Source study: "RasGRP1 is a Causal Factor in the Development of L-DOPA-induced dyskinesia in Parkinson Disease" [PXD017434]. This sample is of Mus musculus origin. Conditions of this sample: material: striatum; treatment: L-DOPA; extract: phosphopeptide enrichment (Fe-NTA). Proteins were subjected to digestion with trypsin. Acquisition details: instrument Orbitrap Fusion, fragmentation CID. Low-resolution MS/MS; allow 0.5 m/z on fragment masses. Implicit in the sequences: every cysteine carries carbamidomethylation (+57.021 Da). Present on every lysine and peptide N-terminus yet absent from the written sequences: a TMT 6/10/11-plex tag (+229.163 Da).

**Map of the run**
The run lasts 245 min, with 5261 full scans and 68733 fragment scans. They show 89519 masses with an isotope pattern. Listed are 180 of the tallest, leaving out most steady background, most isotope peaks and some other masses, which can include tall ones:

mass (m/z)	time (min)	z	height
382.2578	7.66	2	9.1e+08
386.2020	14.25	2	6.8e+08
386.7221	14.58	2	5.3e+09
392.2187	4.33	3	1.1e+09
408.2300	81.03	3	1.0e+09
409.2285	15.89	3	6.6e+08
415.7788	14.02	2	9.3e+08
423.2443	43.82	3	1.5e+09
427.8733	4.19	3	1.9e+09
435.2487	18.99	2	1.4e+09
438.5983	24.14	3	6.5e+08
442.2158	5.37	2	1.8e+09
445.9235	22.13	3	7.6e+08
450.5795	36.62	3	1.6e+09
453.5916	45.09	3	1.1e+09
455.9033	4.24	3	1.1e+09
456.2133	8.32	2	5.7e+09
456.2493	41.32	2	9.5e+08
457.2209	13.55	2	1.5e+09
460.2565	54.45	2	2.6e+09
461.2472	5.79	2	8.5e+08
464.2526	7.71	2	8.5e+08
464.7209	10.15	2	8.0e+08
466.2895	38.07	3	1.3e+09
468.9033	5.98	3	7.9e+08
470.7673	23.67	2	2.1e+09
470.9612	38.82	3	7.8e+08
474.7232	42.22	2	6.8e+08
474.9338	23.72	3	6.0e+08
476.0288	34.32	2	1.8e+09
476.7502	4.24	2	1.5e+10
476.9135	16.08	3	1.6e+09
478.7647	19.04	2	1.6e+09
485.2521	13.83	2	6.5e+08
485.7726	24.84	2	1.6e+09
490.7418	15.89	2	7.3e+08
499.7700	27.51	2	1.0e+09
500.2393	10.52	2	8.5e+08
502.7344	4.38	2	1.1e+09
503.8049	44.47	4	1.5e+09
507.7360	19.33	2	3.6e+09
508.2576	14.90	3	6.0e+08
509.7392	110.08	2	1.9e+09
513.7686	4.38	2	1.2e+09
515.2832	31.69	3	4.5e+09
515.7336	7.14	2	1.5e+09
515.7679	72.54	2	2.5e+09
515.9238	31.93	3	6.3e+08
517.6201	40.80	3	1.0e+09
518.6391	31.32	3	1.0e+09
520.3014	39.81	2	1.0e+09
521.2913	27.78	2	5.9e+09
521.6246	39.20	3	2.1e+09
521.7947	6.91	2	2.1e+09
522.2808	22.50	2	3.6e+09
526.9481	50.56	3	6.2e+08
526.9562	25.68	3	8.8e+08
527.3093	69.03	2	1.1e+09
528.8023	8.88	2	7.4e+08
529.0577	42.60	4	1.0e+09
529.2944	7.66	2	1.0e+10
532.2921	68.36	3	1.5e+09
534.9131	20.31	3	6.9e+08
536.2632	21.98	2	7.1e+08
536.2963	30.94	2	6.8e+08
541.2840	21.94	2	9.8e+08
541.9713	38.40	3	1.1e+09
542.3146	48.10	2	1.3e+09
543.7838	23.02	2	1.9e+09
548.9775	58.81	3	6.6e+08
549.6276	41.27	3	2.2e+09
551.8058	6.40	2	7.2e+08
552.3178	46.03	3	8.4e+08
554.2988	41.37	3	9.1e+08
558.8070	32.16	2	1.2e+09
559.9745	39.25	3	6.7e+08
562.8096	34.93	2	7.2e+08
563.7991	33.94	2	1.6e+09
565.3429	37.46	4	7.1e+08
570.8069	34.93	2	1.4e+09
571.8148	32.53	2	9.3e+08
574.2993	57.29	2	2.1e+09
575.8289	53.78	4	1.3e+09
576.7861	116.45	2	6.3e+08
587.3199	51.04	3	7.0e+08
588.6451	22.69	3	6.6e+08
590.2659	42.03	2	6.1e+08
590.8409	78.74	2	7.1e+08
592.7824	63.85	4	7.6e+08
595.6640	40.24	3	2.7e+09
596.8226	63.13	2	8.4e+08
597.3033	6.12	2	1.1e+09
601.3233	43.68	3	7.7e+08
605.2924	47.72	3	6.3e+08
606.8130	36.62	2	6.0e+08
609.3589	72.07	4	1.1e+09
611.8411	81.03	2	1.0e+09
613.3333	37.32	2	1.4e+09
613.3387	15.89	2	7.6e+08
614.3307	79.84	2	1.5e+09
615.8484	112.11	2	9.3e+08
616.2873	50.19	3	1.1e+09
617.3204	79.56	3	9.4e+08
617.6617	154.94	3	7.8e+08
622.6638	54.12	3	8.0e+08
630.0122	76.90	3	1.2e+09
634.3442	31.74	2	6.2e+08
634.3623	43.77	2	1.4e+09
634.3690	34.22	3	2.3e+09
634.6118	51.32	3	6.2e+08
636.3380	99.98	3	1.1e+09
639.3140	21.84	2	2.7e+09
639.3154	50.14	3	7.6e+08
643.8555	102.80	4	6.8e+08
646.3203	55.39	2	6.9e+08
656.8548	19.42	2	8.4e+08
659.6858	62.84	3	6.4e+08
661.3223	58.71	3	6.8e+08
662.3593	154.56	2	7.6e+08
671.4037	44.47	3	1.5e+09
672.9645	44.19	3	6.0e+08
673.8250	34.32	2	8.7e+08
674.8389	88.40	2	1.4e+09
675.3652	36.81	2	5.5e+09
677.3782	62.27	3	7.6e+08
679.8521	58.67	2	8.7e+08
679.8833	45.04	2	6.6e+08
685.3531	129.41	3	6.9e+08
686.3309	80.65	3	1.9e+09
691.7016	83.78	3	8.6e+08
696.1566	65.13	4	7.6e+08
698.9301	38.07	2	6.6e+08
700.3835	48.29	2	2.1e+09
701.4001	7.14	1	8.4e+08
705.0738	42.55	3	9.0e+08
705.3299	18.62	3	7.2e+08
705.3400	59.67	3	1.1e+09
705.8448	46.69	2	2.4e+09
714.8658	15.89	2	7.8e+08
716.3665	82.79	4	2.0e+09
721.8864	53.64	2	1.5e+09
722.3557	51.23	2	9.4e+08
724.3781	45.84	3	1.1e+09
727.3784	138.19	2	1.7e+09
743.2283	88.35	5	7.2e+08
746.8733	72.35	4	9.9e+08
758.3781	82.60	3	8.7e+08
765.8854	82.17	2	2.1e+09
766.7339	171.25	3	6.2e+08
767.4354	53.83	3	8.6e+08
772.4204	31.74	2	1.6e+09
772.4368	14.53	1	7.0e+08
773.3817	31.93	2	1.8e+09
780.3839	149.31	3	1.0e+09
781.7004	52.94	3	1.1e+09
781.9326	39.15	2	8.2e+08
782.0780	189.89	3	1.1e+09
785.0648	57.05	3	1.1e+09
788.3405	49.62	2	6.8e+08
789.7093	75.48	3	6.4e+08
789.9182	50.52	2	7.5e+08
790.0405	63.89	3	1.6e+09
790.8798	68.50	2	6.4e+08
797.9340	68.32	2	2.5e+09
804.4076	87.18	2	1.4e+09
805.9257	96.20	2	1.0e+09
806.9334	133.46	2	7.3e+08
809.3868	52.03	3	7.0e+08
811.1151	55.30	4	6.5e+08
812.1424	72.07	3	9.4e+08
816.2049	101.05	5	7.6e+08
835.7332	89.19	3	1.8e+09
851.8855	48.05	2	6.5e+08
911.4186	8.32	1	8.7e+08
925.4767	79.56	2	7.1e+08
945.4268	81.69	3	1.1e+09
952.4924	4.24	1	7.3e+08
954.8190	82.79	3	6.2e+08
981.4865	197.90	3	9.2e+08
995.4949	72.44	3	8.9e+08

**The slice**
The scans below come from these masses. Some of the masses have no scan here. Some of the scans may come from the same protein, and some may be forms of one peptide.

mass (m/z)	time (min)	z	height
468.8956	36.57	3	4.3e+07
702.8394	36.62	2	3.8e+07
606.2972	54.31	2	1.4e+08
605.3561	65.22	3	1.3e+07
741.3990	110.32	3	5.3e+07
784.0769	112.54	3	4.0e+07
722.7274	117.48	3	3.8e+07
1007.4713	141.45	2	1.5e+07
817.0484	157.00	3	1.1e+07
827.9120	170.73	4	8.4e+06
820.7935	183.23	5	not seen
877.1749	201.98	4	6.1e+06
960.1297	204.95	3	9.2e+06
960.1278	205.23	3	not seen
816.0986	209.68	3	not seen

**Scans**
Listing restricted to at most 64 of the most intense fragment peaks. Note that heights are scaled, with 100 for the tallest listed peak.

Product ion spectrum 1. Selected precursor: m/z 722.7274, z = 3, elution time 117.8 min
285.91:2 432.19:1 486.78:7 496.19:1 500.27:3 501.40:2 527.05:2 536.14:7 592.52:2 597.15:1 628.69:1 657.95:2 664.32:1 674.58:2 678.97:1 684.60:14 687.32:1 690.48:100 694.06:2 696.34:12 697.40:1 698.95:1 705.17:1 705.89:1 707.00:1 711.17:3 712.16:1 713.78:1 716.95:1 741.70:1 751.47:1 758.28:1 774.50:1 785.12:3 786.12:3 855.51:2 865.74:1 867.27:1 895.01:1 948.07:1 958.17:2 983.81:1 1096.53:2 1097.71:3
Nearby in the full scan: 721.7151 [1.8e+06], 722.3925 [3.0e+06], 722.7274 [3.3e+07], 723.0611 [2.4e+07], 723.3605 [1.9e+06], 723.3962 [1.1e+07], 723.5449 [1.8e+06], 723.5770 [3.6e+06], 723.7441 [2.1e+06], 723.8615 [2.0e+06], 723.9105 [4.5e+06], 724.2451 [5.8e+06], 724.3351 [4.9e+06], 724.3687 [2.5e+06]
Top candidate: SNS(+79.97)KDIQNLSVGLPR (0.60) / S(+79.97)NSKDIQNLSVGLPR (0.40)
Protein: Cyclin-dependent kinase-like 5 (Cdkl5, Q3UTQ8)
Fragment ions (best match): y10 1096.53, y12 2+ 785.12, b5 2+ 536.14, b3-H3PO4 500.27, b5-H3PO4 2+ 486.78, p-H3PO4 3+ 690.48, b3-H3PO4 isotope 501.40

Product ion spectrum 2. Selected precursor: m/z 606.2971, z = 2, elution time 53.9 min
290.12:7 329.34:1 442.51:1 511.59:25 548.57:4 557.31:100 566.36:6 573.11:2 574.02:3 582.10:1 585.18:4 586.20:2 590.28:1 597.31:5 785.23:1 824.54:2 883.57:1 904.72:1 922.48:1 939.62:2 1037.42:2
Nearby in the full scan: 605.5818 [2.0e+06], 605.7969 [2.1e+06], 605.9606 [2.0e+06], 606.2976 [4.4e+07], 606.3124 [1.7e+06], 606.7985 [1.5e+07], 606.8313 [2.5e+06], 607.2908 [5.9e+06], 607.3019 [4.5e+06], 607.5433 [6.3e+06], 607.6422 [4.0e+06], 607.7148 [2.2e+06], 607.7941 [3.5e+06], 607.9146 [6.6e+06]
Top candidate: VIS(+79.97)PSEDR (0.90) / VISPS(+79.97)EDR (0.05)
Protein: Protein kinase C alpha type (Prkca, P20444)
Fragment ions (best match): y2 290.12, b6 922.48, y5-H2O 585.18, b3-H3PO4 511.59, b6-H3PO4 824.54, b7-H3PO4 939.62, p-H3PO4 2+ 557.31, p-H2O 2+ 597.31

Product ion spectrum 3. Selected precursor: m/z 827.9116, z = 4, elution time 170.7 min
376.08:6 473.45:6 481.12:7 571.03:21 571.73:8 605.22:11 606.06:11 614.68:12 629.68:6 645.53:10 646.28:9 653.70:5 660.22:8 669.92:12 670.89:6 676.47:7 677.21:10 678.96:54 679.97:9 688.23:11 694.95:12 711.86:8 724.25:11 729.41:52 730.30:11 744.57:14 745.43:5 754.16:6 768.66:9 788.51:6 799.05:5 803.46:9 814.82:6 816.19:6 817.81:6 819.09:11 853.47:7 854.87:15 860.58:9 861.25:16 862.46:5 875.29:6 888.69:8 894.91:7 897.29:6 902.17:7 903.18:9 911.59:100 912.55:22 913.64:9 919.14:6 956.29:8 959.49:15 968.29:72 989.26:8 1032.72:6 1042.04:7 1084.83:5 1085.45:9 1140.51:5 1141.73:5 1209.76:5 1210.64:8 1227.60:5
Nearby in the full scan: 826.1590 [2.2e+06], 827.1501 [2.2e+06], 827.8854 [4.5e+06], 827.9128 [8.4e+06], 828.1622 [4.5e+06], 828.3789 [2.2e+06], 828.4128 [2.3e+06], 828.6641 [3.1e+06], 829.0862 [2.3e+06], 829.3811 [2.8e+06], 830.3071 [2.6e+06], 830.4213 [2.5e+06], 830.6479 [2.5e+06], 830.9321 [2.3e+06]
Top candidate: AEEGLPANESFLN(+0.98)GNLAGAT(+79.97)LSPMHTK (0.50) / AEEGLPANESFLNGN(+0.98)LAGAT(+79.97)LSPMHTK (0.15)
Protein: Cyclin-dependent kinase-like 5 (Cdkl5, Q3UTQ8), if the peptide is right
Fragment ions (best match): y10 2+ 676.47, y11 2+ 711.86, y12 2+ 768.66, y15 2+ 911.59, y16 2+ 968.29, y17 3+ 694.95, b5 729.41, b9 2+ 571.03, b10 1227.60, b12 2+ 744.57, y16-H3PO4 2+ 919.14, b10-NH3 1210.64, y18 2+ or b20-H3PO4 2+ 1085.45, p-H3PO4 4+ 803.46, b5 isotope 730.30

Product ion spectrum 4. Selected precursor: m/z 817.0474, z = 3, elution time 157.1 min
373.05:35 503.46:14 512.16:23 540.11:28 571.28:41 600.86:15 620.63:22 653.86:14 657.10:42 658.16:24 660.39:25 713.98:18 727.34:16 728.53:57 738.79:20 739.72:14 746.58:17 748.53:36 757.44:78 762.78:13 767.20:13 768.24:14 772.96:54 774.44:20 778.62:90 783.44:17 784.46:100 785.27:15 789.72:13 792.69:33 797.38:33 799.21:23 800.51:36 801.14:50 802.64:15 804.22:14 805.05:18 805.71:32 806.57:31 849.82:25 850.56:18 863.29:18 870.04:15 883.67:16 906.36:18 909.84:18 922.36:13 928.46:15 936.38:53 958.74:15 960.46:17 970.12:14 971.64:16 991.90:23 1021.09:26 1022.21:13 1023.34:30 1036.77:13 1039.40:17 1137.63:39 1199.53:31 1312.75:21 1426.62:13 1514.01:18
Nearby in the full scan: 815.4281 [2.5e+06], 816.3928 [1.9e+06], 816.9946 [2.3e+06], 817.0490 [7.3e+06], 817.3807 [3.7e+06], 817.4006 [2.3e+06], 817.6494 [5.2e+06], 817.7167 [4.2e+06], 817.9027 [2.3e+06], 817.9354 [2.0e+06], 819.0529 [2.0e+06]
Top candidate: YFPSSCLDLNSPTS(+79.97)PTPTR (0.80) / YFPSSCLDLNSPT(+79.97)SPTPTR (0.20)
Protein: Cyclin-dependent kinase-like 5 (Cdkl5, Q3UTQ8)
Fragment ions (best match): y3 373.05, y5 571.28, y8 936.38, y9 1023.34, y10 1137.63, y15 2+ 863.29, b2 540.11, b8 1199.53, b9 1312.75, b9 2+ 657.10, b10 1426.62, b10 2+ 713.98, b11 2+ 757.44, b12 2+ 805.71, b11-H2O 2+ 748.53, a5 783.44, y9 2+ or a2 512.16, b16 2+ or y10-H3PO4 1039.40, p-H3PO4 3+ 784.46

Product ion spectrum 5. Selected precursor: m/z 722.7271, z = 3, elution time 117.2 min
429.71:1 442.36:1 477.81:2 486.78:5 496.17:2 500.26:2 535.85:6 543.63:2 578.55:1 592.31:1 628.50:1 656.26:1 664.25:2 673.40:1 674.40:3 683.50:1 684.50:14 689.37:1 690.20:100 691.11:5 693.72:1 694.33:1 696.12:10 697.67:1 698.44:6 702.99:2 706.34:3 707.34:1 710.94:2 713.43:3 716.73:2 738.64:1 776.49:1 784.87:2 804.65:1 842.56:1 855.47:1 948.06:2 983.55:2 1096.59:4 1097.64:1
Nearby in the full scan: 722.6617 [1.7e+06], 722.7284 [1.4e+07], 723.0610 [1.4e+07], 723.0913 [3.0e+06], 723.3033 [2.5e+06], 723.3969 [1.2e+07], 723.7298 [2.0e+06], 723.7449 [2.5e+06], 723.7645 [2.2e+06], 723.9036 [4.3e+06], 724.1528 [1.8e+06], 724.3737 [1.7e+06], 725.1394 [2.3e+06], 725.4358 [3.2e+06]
Top candidate: SNS(+79.97)KDIQNLSVGLPR (0.60) / S(+79.97)NSKDIQNLSVGLPR (0.40)
Protein: Cyclin-dependent kinase-like 5 (Cdkl5, Q3UTQ8)
Fragment ions (best match): y10 1096.59, y12 2+ 784.87, b5 2+ 535.85, b8 2+ 713.43, b3-H3PO4 500.26, b5-H3PO4 2+ 486.78, b8-H3PO4 2+ 664.25, p-H3PO4 3+ 690.20, p-H2O 3+ 716.73, y10 isotope 1097.64

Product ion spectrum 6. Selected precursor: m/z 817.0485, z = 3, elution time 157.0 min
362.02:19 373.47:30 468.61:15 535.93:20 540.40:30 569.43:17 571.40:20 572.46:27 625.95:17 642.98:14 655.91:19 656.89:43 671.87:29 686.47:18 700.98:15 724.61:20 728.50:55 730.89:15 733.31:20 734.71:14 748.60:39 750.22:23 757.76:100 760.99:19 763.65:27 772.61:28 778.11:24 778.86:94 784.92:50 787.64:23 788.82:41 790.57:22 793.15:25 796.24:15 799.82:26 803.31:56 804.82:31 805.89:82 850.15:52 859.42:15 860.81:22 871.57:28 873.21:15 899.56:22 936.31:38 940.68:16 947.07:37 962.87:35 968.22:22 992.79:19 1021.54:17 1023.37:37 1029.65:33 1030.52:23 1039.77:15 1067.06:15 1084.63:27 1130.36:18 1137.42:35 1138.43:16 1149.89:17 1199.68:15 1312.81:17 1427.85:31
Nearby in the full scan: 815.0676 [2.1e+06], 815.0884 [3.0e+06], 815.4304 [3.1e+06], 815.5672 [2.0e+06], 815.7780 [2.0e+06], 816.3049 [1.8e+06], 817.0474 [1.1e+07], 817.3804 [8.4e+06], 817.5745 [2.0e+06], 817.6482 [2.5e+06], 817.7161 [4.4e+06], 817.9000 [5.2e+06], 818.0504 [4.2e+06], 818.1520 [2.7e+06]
Top candidate: YFPSSCLDLNSPTS(+79.97)PTPTR (0.85) / YFPSSCLDLNSPTSPT(+79.97)PTR (0.05) / YFPSSCLDLNSPT(+79.97)SPTPTR (0.05)
Protein: Cyclin-dependent kinase-like 5 (Cdkl5, Q3UTQ8)
Fragment ions (best match): y3 373.47, y5 571.40, y8 936.31, y9 1023.37, y10 1137.42, y10 2+ 569.43, y11 2+ 625.95, b2 540.40, b7 1084.63, b8 1199.68, b9 1312.81, b9 2+ 656.89, b11 2+ 757.76, b12 2+ 805.89, b11-H2O 2+ 748.60, y10 isotope 1138.43

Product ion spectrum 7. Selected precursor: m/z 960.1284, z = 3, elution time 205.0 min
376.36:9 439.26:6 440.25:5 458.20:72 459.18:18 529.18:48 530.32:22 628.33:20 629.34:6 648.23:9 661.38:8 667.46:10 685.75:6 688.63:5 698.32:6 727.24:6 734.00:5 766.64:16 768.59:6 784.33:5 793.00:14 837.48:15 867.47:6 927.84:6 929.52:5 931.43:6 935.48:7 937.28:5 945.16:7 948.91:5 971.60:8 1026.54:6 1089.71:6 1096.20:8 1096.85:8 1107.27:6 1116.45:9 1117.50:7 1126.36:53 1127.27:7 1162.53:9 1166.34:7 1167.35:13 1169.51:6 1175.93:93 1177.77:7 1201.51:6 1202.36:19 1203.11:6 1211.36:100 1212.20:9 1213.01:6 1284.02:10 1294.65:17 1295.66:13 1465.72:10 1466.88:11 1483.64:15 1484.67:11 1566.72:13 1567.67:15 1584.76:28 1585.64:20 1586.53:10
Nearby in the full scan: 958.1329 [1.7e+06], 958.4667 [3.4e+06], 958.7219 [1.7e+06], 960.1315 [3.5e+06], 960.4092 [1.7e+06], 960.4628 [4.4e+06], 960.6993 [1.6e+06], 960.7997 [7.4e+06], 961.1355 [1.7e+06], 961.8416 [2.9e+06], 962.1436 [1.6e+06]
Top candidate: TGLCS(+79.97)PEDNSLTPLLDEVVAPEGR (0.85)
Protein: Protein FAM171A2 (Fam171a2, A2A699)
Fragment ions: y4 458.20, y5 529.18, y6 628.33, y9 971.60, y12 1294.65, y12 2+ 648.23, y13 2+ 698.32, b4 661.38, b8 1169.51, b11 1483.64, b12 1584.76, b12 2+ 793.00, b19 2+ 1175.93, b20 2+ 1211.36, b12-H2O 1566.72, b12-NH3 1567.67, b20-H3PO4 2+ 1162.53, b18 2+ or b19-H3PO4 2+ 1126.36, y4 isotope 459.18, y5 isotope 530.32, y6 isotope 629.34, y12 isotope 1295.66, b11 isotope 1484.67, b12 isotope 1585.64

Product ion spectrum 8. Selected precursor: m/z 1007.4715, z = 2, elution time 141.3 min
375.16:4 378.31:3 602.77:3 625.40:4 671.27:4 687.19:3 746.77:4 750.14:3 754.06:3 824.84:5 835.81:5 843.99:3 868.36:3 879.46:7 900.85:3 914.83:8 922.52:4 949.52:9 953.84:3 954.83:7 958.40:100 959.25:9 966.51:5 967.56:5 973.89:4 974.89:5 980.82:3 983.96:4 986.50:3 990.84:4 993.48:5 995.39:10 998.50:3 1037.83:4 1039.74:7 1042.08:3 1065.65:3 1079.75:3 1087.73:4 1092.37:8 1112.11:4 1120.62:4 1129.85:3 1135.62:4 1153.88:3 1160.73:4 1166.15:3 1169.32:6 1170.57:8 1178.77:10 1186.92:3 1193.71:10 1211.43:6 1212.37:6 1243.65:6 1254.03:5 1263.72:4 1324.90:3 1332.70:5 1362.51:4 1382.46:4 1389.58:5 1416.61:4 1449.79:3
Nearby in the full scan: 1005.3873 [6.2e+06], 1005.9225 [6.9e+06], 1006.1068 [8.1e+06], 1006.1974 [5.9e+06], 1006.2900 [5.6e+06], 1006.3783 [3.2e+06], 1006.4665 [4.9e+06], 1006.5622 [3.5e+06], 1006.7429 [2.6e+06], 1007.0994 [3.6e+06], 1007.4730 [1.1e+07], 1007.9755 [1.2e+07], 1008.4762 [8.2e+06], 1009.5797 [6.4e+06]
Top candidate: S(+79.97)VEGPGGLEPSLDEYR (0.90)
Protein: Protein FAM171A2 (Fam171a2, A2A699)
Fragment ions: y7 879.46, y10 1178.77, y12 1332.70, y13 1389.58, b3 625.40, b9 1135.62, y10-H2O 1160.73, b13-H3PO4 1449.79, p-H3PO4 2+ 958.40

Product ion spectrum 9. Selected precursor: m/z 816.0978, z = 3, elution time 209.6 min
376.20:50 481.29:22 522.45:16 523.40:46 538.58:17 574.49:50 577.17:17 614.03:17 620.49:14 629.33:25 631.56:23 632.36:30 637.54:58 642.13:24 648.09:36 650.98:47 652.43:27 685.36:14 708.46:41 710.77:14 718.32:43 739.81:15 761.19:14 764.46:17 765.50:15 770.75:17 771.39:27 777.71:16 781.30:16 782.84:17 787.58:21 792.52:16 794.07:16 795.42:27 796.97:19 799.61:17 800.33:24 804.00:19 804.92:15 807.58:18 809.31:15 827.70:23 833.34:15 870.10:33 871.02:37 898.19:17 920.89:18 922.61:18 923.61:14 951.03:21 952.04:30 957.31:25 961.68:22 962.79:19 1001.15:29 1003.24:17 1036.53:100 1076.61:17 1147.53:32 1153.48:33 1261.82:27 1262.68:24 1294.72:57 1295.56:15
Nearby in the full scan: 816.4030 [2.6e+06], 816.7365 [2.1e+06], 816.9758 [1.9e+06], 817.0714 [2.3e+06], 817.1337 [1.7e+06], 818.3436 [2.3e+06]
Top candidate: no confident match

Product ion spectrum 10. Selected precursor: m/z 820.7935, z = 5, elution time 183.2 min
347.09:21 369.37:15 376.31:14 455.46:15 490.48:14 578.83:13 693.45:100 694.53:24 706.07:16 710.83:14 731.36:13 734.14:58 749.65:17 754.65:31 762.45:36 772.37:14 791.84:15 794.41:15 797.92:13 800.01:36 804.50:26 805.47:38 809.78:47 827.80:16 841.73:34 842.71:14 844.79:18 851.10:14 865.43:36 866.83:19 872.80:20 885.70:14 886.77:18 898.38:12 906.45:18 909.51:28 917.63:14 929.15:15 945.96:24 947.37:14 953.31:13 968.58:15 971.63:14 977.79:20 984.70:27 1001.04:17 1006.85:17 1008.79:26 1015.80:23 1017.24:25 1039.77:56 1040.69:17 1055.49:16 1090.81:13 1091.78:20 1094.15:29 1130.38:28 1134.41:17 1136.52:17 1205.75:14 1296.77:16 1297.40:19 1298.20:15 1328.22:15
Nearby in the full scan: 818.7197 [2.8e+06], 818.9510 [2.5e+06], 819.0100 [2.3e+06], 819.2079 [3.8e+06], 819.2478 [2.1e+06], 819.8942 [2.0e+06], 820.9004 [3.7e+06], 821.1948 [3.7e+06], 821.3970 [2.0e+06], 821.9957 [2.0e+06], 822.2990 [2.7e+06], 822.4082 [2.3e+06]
Top candidate: EHMMDGVTTRTFCGT(+79.97)PDYIAPEIIAYQPYGK (0.85) / EHMMDGVTTRTFCGTPDY(+79.97)IAPEIIAYQPYGK (0.10)
Protein: Protein kinase C alpha type (Prkca, P20444)
Fragment ions (best match): y1 376.31, y4 693.45, y6 984.70, y7 1055.49, y10 2+ 706.07, y11 2+ 754.65, b8 1130.38, b13 2+ 898.38, b19 3+ 841.73, b20 3+ 865.43, b25 3+ 1039.77, b26 3+ 1094.15, y5-NH3 804.50, b15-H3PO4 2+ 968.58, b21-H3PO4 2+ 1296.77, b16-H3PO4 2+ or b15 2+ 1017.24

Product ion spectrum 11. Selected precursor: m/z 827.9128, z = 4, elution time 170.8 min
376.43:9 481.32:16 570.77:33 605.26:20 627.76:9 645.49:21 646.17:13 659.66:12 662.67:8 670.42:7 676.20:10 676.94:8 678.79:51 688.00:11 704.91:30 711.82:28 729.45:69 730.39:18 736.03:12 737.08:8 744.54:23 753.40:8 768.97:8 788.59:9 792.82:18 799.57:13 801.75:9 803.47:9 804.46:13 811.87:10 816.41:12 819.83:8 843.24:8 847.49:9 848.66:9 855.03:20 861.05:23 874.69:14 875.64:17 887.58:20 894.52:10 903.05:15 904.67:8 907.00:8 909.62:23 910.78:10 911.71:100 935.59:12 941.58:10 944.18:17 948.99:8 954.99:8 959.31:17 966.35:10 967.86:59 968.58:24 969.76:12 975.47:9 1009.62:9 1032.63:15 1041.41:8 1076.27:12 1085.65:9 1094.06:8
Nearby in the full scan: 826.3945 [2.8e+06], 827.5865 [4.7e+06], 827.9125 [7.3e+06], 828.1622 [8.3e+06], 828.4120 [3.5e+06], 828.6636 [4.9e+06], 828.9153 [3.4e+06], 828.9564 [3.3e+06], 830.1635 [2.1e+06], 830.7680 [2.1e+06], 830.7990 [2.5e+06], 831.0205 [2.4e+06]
Top candidate: AEEGLPANESFLN(+0.98)GNLAGATLSPMHT(+79.97)K (0.45)
Protein: Cyclin-dependent kinase-like 5 (Cdkl5, Q3UTQ8), if the peptide is right
Fragment ions: y1 376.43, y6 1009.62, y15 2+ 911.71, y16 2+ 967.86, y17 2+ 1041.41, b5 729.45, b9 2+ 570.77, b15 2+ 887.58, b16 2+ 944.18, b20 2+ 1094.06, p-H3PO4 4+ 803.47, b5 isotope 730.39

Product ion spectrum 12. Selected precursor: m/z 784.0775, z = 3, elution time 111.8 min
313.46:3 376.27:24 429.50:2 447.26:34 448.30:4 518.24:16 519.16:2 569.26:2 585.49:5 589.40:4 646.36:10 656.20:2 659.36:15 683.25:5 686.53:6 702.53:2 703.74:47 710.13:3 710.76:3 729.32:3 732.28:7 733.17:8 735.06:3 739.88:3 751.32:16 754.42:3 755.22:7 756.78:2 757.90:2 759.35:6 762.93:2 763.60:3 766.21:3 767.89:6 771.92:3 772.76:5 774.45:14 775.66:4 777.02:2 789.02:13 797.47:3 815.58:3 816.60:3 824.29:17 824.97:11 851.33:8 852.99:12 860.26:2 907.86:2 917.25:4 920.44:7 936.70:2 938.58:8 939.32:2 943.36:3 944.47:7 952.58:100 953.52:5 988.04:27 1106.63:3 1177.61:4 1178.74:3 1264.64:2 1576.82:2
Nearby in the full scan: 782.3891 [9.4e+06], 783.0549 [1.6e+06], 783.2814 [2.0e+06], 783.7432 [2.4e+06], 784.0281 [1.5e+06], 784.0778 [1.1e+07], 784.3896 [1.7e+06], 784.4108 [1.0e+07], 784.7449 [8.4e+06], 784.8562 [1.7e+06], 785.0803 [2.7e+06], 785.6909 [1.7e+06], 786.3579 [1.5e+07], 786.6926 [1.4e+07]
Top candidate: QSSAPAS(+79.97)PAASAAGLAGQAAK (0.60) / QSS(+79.97)APASPAASAAGLAGQAAK (0.25) / QS(+79.97)SAPASPAASAAGLAGQAAK (0.15)
Protein: Calcium/calmodulin-dependent protein kinase II gamma (Camk2g, A0A286YCB8)
Fragment ions (best match): y1 376.27, y2 447.26, y3 518.24, y4 646.36, y6 774.45, b10 1177.61, b10 2+ 589.40, b11 1264.64, b13 2+ 703.74, b14 2+ 732.28, b15 1576.82, b15 2+ 789.02, b16 2+ 824.29, b17 2+ 852.99, b19 2+ 952.58, y16-H3PO4 2+ 777.02, b6-NH3 754.42, b7-H2O 920.44, b12-H2O 2+ 659.36, b15-H3PO4 2+ 739.88, b20 2+ or y20-H2O 2+ 988.04, p-H3PO4 3+ 751.32, y2 isotope 448.30, y3 isotope 519.16, b10 isotope 1178.74

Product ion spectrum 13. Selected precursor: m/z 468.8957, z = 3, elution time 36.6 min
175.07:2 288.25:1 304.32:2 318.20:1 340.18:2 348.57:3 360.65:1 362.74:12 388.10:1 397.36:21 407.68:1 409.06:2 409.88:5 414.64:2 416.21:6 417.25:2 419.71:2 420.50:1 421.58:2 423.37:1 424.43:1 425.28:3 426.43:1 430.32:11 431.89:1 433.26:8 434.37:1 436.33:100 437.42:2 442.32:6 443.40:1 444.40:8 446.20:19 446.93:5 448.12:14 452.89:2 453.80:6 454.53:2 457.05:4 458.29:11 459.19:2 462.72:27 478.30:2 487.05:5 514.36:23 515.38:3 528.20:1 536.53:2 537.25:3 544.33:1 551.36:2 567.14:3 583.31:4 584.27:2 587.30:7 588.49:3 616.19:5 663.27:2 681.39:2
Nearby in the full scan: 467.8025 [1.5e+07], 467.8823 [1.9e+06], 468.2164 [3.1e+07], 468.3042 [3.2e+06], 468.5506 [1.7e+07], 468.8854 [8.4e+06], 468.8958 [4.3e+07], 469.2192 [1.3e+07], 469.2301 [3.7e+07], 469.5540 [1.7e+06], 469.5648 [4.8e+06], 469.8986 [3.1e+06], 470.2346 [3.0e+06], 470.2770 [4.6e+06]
Top candidate: VEEHS(+79.97)PLER (0.99)
Protein: Voltage-dependent L-type calcium channel subunit beta-3 (Cacnb3, P54285)
Fragment ions: y1 175.07, y2 304.32, y4 514.36, y5 681.39, y6 2+ 409.88, b2 458.29, b3 587.30, b4 2+ 362.74, y5-H3PO4 583.31, y7-H3PO4 2+ 425.28, b5-H3PO4 2+ 397.36, b8-H3PO4 2+ 567.14, a2 430.32, b5 2+ or b6-H3PO4 2+ 446.20, p-H3PO4 3+ 436.33, b2 isotope 459.19, y4 isotope 515.38, y5-H3PO4 isotope 584.27, b3 isotope 588.49

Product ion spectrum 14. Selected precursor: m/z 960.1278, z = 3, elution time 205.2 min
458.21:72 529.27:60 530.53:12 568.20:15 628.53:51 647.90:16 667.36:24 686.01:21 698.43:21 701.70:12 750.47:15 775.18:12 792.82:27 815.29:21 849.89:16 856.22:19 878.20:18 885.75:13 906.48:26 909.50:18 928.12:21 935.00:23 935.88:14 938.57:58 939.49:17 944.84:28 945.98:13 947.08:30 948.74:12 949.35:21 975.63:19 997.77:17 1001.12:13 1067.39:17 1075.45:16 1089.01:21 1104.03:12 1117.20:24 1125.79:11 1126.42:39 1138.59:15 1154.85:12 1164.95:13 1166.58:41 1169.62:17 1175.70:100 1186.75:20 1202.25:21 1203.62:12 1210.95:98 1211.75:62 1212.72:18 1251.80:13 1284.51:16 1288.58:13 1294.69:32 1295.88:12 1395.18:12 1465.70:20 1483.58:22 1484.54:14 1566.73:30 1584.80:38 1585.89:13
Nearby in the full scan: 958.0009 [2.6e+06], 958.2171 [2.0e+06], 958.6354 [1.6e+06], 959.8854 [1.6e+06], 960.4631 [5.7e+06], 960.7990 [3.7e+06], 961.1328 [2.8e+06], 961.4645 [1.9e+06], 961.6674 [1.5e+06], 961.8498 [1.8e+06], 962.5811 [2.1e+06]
The same precursor as scan 7 and at about the same time. The peaks in common include that scan's b12, b19 2+, y4, y5, y6, y12, y12 2+ and y13 2+.
Top candidate: TGLCS(+79.97)PEDNSLTPLLDEVVAPEGR (0.80)
Protein: Protein FAM171A2 (Fam171a2, A2A699), if the peptide is right
Fragment ions: y4 458.21, y5 529.27, y6 628.53, y12 1294.69, y12 2+ 647.90, y13 2+ 698.43, b11 1483.58, b12 1584.80, b19 2+ 1175.70, b11-H2O 1465.70, b18-H2O 2+ 1117.20, b19-H2O 2+ 1166.58, b20-H2O 2+ 1202.25, b12 2+ or b13-H3PO4 2+ 792.82, b18 2+ or b19-H3PO4 2+ 1126.42, b20 2+ or b21-H3PO4 2+ 1210.95, y12 isotope 1295.88, b11 isotope 1484.54, b12 isotope 1585.89

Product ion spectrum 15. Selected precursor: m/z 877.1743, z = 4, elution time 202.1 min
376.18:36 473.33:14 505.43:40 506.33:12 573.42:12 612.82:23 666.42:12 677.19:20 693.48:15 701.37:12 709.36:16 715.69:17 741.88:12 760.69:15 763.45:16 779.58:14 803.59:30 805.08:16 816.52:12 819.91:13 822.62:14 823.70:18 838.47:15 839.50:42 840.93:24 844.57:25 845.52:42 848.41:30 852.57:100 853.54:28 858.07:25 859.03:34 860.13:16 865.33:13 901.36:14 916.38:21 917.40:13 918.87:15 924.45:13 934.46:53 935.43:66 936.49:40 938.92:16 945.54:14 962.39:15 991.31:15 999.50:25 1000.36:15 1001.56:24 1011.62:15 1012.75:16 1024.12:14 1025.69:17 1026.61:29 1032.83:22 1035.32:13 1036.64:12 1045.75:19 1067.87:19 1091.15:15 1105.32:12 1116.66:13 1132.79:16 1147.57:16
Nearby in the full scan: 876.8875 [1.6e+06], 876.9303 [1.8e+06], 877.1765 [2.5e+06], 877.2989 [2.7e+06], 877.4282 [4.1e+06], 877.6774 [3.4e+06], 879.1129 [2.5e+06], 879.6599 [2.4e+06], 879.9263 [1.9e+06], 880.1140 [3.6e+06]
Top candidate: none found

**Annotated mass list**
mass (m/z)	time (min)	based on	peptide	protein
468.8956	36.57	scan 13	VEEHS(+79.97)PLER	Cacnb3
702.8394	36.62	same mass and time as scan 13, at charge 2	VEEHS(+79.97)PLER	Cacnb3
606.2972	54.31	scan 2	VIS(+79.97)PSEDR (site uncertain)	Prkca
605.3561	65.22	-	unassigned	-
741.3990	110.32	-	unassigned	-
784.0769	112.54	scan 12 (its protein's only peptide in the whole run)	QSSAPAS(+79.97)PAASAAGLAGQAAK (site uncertain)	Camk2g (rests on one peptide)
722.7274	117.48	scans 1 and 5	SNS(+79.97)KDIQNLSVGLPR (site uncertain)	Cdkl5
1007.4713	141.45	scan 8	S(+79.97)VEGPGGLEPSLDEYR	Fam171a2
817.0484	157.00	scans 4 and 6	YFPSSCLDLNSPTS(+79.97)PTPTR (site uncertain)	Cdkl5
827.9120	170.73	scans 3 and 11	AEEGLPANESFLN(+0.98)GNLAGAT(+79.97)LSPMHTK (uncertain)	Cdkl5, if the peptide is right
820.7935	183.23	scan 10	EHMMDGVTTRTFCGT(+79.97)PDYIAPEIIAYQPYGK (site uncertain)	Prkca
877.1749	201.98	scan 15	unassigned	-
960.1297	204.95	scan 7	TGLCS(+79.97)PEDNSLTPLLDEVVAPEGR	Fam171a2
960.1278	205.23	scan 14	TGLCS(+79.97)PEDNSLTPLLDEVVAPEGR (uncertain)	Fam171a2, if the peptide is right
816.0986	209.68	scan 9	unassigned	-

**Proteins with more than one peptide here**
- Scans 1, 4, 5 and 6: 2 peptides of Cyclin-dependent kinase-like 5 (Cdkl5, Q3UTQ8). These scans cover residues 341-355 and 516-534 of its 938 residues. Scans 3 and 11 may belong here too.
- Scans 2 and 10: 2 peptides of Protein kinase C alpha type (Prkca, P20444). These scans cover residues 317-324 and 487-517 of its 672 residues.
- Scans 7 and 8: 2 peptides of Protein FAM171A2 (Fam171a2, A2A699). These scans cover residues 445-460 and 735-758 of its 822 residues. Scan 14 may belong here too.